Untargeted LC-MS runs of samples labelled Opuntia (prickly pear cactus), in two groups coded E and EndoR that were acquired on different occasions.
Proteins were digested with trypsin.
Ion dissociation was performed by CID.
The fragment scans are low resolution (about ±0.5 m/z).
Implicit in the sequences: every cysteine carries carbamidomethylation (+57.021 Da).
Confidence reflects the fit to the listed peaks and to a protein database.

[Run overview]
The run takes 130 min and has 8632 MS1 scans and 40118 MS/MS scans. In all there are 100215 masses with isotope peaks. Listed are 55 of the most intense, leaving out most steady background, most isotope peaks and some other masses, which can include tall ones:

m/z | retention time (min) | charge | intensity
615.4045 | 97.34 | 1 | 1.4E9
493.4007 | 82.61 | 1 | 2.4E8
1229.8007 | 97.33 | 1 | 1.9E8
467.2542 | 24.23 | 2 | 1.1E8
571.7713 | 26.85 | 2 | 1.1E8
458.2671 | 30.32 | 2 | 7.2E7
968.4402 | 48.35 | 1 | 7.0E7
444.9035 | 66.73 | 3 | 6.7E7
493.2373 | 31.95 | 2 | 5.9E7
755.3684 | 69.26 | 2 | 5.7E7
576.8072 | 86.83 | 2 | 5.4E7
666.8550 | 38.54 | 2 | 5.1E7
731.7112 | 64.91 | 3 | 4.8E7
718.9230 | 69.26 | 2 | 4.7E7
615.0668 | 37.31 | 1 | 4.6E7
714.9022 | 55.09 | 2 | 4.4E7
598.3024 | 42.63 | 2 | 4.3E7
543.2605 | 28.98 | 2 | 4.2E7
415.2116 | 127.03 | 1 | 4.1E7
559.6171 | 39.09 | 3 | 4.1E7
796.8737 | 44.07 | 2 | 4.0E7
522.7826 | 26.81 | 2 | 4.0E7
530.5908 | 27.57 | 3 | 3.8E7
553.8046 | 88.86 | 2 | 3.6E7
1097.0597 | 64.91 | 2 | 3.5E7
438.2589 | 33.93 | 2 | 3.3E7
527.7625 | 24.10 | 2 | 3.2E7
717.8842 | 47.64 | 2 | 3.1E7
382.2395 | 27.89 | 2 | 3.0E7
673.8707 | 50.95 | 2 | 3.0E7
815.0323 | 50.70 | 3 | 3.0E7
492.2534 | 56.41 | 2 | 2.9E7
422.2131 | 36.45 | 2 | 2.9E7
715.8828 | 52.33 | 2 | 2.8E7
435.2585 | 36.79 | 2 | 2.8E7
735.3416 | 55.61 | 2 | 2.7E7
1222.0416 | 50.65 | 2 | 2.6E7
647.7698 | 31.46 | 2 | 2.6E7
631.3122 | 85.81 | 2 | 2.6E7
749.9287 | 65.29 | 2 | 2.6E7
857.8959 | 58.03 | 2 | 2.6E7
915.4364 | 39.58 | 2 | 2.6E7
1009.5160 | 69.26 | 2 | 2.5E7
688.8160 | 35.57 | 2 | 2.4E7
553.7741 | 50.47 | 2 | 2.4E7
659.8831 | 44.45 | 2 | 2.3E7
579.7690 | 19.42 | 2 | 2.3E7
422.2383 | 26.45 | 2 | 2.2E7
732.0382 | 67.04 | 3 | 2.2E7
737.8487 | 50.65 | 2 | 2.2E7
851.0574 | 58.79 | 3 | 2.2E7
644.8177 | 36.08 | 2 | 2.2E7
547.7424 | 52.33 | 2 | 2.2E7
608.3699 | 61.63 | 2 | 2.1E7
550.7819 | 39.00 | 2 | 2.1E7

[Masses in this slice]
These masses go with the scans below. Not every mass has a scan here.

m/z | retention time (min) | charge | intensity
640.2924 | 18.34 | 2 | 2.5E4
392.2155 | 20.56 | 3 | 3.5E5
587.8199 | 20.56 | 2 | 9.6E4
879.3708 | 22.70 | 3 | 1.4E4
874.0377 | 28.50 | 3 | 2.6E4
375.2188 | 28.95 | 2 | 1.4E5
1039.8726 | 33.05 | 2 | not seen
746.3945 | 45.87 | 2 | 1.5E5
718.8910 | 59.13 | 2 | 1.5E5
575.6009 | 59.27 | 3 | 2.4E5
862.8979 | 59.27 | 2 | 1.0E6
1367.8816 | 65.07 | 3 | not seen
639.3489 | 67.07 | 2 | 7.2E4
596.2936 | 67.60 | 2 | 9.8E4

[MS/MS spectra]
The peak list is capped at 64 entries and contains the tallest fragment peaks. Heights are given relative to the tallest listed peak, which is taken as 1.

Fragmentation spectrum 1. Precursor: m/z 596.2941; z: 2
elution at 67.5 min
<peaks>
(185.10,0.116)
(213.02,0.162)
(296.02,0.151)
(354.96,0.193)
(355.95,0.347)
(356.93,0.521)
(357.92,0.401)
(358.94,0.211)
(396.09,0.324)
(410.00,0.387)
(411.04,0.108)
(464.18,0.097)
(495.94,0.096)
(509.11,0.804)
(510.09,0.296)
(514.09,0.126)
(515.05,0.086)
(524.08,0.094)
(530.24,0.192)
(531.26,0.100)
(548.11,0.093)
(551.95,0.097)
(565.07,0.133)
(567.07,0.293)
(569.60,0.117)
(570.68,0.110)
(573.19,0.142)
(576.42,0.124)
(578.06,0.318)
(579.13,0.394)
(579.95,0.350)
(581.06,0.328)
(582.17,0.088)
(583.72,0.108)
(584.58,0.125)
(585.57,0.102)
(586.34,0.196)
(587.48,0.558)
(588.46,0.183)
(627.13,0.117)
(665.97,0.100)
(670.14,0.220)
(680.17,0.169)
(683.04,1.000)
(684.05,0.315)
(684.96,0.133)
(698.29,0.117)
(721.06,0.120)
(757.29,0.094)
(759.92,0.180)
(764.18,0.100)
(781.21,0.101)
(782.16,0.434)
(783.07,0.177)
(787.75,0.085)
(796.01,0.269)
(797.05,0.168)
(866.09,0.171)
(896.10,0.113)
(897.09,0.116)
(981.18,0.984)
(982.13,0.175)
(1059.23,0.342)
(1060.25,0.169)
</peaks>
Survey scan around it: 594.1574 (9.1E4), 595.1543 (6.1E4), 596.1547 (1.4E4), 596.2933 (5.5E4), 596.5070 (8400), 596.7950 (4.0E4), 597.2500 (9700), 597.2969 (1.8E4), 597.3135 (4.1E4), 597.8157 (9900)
Top hit: GPLQISWNYN
Confidence: leaning, 75%
Alternatives: GPIQLSWNYN - doubtful, 5%; GPIQISWNYN - doubtful, 5%; GPLQLSWNYN - doubtful, 5%
Fragment assignments (best match):
  296.02 y2
  396.09 b4
  410.00 y3
  411.04 y3 M+1
  509.11 b5
  510.09 b5 M+1
  578.06 y4-H2O or b6-H2O
  587.48 p-H2O 2+
  683.04 y5
  684.05 y5 M+1
  764.18 b7-H2O
  782.16 b7
  783.07 b7 M+1
  796.01 y6
  797.05 y6 M+1
  896.10 b8
  1059.23 b9
  1060.25 b9 M+1

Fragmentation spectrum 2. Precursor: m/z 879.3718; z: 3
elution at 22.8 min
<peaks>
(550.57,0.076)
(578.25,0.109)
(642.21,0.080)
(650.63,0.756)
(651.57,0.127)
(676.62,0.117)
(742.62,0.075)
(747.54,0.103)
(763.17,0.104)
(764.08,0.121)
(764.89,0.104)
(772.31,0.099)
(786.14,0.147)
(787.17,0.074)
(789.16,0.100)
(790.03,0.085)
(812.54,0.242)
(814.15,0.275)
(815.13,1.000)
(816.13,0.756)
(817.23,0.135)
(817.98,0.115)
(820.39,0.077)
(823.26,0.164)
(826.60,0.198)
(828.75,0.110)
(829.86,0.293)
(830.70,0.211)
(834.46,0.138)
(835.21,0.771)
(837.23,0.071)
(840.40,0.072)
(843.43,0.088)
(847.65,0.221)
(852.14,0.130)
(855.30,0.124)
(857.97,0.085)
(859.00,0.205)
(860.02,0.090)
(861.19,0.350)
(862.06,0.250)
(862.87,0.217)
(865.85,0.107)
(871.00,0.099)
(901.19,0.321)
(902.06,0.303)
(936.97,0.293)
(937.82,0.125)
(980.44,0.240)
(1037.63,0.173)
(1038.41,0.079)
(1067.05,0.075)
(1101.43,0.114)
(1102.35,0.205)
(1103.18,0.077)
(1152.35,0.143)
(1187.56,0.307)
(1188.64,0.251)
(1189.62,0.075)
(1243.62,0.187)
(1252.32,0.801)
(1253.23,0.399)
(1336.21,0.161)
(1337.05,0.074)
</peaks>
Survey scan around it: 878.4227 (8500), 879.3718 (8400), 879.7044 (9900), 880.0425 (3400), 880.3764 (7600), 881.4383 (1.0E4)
Top hit: KGDKPEGESGDAEPM(ox)DAAASN(deam)GATAEN
Confidence: tentative, 45%
Alternatives: KGDKPEGESGDAEPM(ox)DAAASNGATAEN selected as M+1 - doubtful, 20%; KGDKPEGESGDAEPM(ox)DAAASNGATAEN(deam) - doubtful, 20%
Fragment assignments (best match):
  650.63 b13 2+
  835.21 y9
  865.85 b17 2+
  901.19 b18 2+
  936.97 b19 2+
  980.44 b20 2+
  1102.35 b23 2+
  1152.35 b24 2+
  1243.62 b26-H2O 2+
  1252.32 b26 2+

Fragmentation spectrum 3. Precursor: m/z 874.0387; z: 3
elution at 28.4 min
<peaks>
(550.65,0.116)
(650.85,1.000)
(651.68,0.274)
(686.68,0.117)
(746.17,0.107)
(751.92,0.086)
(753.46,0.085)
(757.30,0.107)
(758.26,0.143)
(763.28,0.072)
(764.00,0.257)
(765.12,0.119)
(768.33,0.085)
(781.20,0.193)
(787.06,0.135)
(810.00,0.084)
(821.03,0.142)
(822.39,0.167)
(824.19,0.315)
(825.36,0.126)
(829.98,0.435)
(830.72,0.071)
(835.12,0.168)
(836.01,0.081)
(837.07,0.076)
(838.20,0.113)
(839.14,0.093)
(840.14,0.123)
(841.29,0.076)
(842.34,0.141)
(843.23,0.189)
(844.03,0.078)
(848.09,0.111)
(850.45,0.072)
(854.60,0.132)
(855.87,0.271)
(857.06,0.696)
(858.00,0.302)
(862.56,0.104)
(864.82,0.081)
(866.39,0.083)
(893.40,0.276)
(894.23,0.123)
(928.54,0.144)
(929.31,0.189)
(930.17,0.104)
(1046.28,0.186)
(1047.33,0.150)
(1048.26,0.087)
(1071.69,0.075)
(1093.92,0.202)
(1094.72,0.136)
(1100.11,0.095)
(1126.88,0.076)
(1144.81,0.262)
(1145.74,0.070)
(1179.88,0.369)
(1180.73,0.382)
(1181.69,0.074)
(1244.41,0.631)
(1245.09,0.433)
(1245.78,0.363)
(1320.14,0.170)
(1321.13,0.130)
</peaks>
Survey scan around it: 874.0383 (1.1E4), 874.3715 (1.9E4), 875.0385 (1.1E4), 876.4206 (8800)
Top hit: KGDKPEGESGDAEPMDAAASN(deam)GATAEN
Confidence: fairly confident, 90%
Fragment assignments:
  550.65 b11 2+
  650.85 b13 2+
  746.17 y8-H2O
  763.28 b24 3+
  764.00 y8
  765.12 y8 M+1
  787.06 b25 3+
  822.39 b16 2+
  829.98 b26 3+
  835.12 y9
  836.01 y9 M+1
  893.40 b18 2+
  1093.92 b23 2+
  1100.11 b11
  1179.88 b25 2+
  1244.41 b26 2+
  1320.14 y14
  1321.13 y14 M+1

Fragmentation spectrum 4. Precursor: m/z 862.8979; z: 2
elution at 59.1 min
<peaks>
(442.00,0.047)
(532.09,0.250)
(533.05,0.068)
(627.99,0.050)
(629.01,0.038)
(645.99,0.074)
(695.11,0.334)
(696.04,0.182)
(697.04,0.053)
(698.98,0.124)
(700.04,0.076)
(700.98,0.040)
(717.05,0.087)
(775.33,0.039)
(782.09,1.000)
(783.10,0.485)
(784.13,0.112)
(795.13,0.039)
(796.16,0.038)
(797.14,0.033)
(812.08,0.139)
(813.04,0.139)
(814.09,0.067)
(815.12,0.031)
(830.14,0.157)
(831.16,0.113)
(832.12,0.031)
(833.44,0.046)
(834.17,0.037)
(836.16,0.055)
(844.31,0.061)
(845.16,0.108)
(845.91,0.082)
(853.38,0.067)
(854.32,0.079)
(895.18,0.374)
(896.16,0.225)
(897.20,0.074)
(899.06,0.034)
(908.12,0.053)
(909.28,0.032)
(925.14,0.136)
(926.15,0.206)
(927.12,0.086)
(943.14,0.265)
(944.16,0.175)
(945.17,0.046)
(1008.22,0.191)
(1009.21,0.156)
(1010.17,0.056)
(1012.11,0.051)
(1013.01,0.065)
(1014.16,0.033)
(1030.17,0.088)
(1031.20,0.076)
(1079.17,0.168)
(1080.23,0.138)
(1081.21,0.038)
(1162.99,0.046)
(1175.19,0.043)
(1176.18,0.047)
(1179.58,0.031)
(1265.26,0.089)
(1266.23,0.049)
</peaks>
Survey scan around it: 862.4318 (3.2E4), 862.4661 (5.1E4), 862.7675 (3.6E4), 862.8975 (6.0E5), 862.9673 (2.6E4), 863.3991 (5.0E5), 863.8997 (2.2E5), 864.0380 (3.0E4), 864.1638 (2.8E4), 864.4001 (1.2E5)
Top hit: ESNEWALLSYNQDR
Confidence: confident, 99%
Fragment assignments:
  442.00 b4-H2O
  532.09 y4
  533.05 y4 M+1
  627.99 b5-H2O
  645.99 b5
  695.11 y5
  696.04 y5 M+1
  698.98 b6-H2O
  717.05 b6
  782.09 y6
  783.10 y6 M+1
  812.08 b7-H2O
  813.04 b7-NH3
  814.09 b7-NH3 M+1
  830.14 b7
  895.18 y7
  896.16 y7 M+1
  925.14 b8-H2O
  926.15 b8-NH3
  927.12 b8-NH3 M+1
  943.14 b8
  944.16 b8 M+1
  1008.22 y8
  1009.21 y8 M+1
  1012.11 b9-H2O
  1030.17 b9
  1079.17 y9
  1080.23 y9 M+1
  1175.19 b10-H2O
  1176.18 b10-NH3
  1265.26 y10
  1266.23 y10 M+1

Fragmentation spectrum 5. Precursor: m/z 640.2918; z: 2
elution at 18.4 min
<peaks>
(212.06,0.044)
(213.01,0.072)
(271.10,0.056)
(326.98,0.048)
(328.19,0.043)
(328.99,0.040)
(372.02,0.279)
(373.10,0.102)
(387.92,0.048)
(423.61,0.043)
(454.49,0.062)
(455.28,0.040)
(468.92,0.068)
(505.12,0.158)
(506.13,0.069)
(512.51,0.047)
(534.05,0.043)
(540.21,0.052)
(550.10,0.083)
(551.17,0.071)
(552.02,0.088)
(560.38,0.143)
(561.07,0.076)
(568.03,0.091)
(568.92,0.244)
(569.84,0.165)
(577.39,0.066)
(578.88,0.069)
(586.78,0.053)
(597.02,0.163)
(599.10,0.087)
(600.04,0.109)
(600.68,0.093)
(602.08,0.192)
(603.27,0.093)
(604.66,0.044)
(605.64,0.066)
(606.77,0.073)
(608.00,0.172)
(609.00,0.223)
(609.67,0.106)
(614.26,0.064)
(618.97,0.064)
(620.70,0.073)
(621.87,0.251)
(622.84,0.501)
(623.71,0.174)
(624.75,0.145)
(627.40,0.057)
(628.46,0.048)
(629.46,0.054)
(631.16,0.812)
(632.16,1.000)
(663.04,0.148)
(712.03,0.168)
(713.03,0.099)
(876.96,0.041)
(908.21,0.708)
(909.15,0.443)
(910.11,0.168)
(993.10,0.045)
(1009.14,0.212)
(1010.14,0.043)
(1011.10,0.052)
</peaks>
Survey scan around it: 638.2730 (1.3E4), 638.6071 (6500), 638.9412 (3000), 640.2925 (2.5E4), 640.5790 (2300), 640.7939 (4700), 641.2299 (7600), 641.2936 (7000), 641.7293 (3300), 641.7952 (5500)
Top hit: AAQTPVDQM(ox)M(ox)R
Confidence: confident, 99%
Fragment assignments:
  372.02 b4
  373.10 b4 M+1
  454.49 y7 2+
  505.12 y8 2+
  540.21 a6
  550.10 b6-H2O
  568.03 b6
  597.02 y4
  604.66 y10 2+
  631.16 p-H2O 2+
  632.16 p-NH3 2+
  712.03 y5
  713.03 y5 M+1
  908.21 y7
  909.15 y7 M+1
  1009.14 y8
  1010.14 y8 M+1

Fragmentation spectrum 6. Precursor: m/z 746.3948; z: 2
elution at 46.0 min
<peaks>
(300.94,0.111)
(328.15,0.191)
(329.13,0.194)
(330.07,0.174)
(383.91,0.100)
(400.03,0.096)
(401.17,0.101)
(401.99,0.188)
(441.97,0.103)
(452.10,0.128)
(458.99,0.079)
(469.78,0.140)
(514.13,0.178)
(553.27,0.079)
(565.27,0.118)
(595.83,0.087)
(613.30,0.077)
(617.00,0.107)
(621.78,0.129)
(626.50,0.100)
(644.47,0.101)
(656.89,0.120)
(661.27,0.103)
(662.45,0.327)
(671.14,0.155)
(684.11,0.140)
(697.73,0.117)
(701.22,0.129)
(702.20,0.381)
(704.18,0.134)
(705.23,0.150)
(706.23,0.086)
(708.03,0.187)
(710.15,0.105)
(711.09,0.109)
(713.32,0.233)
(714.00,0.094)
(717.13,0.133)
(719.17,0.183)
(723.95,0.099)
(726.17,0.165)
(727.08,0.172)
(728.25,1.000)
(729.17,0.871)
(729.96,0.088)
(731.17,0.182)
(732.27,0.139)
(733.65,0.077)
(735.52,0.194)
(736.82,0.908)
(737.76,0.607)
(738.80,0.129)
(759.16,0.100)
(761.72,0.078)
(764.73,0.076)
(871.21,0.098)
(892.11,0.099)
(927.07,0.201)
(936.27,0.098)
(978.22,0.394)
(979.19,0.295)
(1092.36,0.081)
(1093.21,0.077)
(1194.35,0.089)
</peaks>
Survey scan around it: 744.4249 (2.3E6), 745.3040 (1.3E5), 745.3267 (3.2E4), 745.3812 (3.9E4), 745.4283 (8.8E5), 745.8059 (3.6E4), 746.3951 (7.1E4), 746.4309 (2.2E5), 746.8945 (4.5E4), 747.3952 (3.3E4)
Top hit: QAVTNPTNTIFGTK
Confidence: tentative, 45%
Alternatives: QAVTNPTNTLFGTK - tentative, 45%
Fragment assignments (best match):
  400.03 b4
  452.10 y4
  514.13 b5
  565.27 y5
  927.07 b9
  978.22 y9
  979.19 y9 M+1
  1092.36 y10

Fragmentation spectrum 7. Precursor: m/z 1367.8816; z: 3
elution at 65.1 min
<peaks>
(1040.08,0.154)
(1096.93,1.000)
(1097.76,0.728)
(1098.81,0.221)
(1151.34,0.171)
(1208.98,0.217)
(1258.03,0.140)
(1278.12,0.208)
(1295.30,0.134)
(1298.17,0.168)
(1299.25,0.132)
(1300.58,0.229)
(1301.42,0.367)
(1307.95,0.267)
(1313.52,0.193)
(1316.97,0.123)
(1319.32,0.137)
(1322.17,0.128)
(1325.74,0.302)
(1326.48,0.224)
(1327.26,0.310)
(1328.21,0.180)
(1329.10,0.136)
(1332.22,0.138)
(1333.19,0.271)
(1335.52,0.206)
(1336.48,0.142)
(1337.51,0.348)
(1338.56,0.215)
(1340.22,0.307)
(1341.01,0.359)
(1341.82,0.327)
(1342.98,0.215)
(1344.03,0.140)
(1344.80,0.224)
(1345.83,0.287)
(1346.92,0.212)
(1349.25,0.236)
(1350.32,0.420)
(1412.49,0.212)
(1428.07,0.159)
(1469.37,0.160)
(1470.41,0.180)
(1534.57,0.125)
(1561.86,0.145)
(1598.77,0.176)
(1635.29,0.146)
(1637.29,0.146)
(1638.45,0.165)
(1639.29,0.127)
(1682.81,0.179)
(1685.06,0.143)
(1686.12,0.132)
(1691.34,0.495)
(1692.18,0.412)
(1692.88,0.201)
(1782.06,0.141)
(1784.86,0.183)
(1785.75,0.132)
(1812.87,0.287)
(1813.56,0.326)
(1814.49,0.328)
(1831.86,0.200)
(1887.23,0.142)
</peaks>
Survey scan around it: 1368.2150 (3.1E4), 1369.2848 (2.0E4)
Top hit: SLGAFGWGEEEDGDEKEEATYDEEEEEEEEDVYEK selected as M+1
Confidence: fairly confident, 90%
Fragment assignments:
  1151.34 b21 2+ or y9-H2O
  1325.74 y21 2+
  1335.52 b13
  1336.48 b13 M+1
  1337.51 b24 2+
  1534.57 y25 2+
  1598.77 y26 2+
  1782.06 b31 2+
  1784.86 y29 2+
  1813.56 y30 2+
  1831.86 b32 2+

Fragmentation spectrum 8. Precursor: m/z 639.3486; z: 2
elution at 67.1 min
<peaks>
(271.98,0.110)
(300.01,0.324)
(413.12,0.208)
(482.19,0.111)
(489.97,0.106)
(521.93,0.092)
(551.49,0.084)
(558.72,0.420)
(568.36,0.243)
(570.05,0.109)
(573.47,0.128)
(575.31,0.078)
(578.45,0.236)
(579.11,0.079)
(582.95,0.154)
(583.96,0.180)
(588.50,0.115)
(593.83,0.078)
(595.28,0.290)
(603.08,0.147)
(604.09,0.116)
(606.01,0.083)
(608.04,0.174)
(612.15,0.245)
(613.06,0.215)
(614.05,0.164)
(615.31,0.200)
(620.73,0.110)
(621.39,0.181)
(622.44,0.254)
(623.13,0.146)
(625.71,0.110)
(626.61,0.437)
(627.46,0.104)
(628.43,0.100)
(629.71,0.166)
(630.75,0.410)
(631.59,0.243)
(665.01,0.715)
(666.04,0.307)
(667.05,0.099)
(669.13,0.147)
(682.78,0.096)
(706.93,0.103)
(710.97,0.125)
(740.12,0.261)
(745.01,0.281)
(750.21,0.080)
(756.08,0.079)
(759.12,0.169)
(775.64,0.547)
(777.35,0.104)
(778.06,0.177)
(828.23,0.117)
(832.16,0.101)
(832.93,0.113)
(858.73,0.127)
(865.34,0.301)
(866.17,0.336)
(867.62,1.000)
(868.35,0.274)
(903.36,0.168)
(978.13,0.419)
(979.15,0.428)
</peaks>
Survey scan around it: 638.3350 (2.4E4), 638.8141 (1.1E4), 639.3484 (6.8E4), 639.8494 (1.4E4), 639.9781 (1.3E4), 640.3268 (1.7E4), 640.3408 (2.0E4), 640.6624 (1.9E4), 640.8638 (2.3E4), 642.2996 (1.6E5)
Top hit: IWLSLGGFQEK
Confidence: fairly confident, 90%
Fragment assignments:
  271.98 a2
  300.01 b2
  413.12 b3
  482.19 b4-H2O
  608.04 y5
  665.01 y6
  666.04 y6 M+1
  778.06 y7
  865.34 y8
  978.13 y9

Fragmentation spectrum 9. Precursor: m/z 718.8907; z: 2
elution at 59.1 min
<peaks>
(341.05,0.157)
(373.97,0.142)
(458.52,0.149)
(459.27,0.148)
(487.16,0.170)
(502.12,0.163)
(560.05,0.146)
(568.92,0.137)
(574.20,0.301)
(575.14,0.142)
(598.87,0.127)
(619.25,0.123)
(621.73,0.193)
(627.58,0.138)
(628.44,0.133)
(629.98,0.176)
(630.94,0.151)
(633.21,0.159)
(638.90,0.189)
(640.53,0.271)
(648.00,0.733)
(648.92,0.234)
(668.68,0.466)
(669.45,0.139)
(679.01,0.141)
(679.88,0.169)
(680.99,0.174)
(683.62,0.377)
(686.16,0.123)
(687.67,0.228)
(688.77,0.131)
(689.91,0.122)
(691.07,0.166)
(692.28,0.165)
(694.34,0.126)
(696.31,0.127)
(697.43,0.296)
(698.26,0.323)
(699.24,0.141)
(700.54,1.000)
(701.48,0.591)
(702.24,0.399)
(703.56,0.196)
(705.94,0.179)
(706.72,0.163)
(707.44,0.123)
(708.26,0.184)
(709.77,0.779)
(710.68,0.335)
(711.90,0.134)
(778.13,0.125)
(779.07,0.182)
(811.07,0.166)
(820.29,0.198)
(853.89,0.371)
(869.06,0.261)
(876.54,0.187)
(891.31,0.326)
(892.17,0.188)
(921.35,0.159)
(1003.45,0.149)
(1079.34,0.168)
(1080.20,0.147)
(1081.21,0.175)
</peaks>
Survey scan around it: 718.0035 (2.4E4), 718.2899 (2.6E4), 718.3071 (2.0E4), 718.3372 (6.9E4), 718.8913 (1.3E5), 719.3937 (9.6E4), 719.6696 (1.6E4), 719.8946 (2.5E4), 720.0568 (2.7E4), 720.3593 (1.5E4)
Top hit: AASQGTTVFSLLNK
Confidence: confident, 99%
Fragment assignments:
  341.05 b4-NH3
  487.16 y4
  574.20 y5
  575.14 y5 M+1
  648.00 y12 2+
  683.62 y13 2+
  698.26 b8-H2O
  699.24 b8-H2O M+1
  709.77 p-H2O 2+
  921.35 y8

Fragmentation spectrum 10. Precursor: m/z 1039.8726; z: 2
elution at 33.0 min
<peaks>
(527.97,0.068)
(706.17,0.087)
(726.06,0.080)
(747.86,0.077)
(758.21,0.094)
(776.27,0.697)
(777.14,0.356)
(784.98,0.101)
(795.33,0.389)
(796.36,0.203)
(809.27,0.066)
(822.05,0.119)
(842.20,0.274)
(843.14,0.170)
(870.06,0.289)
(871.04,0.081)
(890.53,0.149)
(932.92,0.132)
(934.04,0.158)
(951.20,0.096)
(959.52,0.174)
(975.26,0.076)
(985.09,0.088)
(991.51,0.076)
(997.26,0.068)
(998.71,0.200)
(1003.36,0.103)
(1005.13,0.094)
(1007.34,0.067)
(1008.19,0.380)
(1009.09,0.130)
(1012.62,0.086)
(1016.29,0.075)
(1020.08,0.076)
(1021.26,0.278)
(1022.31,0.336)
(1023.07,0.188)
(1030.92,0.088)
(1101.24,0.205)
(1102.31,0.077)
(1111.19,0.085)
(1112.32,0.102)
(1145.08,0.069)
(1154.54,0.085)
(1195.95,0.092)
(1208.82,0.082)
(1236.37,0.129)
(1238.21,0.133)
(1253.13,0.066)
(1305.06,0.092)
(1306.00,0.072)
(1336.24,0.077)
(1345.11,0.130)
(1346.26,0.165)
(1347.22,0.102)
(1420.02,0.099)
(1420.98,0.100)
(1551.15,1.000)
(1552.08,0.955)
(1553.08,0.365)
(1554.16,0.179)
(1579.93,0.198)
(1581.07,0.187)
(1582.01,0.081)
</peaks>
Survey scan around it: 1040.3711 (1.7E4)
Top hit: VNDGICDCCDGSDEYDGK
Confidence: fairly confident, 90%
Fragment assignments:
  726.06 y6
  795.33 y7-H2O
  796.36 y7-H2O M+1
  1030.92 p-H2O 2+
  1336.24 b12-NH3

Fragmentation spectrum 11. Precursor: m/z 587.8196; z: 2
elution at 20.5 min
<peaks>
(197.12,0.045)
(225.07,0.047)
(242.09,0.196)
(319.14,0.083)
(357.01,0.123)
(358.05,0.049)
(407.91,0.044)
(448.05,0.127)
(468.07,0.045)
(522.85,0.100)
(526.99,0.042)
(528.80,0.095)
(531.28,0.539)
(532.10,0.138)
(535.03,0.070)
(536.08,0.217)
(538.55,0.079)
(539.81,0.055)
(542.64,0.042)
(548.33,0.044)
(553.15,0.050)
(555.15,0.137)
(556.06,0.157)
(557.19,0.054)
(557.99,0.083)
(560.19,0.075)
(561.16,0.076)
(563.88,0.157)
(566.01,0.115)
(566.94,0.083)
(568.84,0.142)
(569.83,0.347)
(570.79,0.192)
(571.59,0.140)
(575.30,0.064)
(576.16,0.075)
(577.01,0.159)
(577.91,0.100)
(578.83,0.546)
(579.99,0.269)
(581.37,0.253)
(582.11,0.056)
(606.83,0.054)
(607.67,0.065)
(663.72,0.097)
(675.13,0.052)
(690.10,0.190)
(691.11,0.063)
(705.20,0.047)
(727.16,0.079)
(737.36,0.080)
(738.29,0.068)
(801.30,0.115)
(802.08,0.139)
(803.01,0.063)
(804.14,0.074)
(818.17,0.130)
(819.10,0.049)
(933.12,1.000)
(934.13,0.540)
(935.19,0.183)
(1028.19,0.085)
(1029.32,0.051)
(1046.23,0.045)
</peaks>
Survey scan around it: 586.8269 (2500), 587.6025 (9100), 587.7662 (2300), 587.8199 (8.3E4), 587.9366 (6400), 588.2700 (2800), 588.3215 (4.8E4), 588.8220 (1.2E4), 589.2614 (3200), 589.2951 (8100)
Top hit: LKDQLEETAK
Confidence: confident, 99%
Fragment assignments:
  225.07 b2-NH3
  242.09 b2
  357.01 b3
  448.05 y4
  468.07 b4-NH3
  531.28 y9 2+
  577.01 y5
  578.83 p-H2O 2+
  690.10 y6
  691.11 y6 M+1
  727.16 b6
  818.17 y7
  819.10 y7 M+1
  933.12 y8
  934.13 y8 M+1
  1028.19 b9
  1029.32 b9 M+1

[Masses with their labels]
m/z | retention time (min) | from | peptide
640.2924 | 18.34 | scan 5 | AAQTPVDQM(ox)M(ox)R
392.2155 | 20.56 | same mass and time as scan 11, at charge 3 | LKDQLEETAK
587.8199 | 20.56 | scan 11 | LKDQLEETAK
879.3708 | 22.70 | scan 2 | KGDKPEGESGDAEPM(ox)DAAASN(deam)GATAEN (modification uncertain)
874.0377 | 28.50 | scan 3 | KGDKPEGESGDAEPMDAAASN(deam)GATAEN
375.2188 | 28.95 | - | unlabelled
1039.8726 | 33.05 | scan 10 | VNDGICDCCDGSDEYDGK
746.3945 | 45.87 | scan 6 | QAVTNPTNTIFGTK (I or L uncertain)
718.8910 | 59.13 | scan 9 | AASQGTTVFSLLNK
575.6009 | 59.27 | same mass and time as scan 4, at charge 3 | ESNEWALLSYNQDR
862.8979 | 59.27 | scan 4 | ESNEWALLSYNQDR
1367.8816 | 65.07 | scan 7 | SLGAFGWGEEEDGDEKEEATYDEEEEEEEEDVYEK selected as M+1
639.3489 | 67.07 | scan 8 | IWLSLGGFQEK
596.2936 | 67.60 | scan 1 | GPLQISWNYN (I or L uncertain)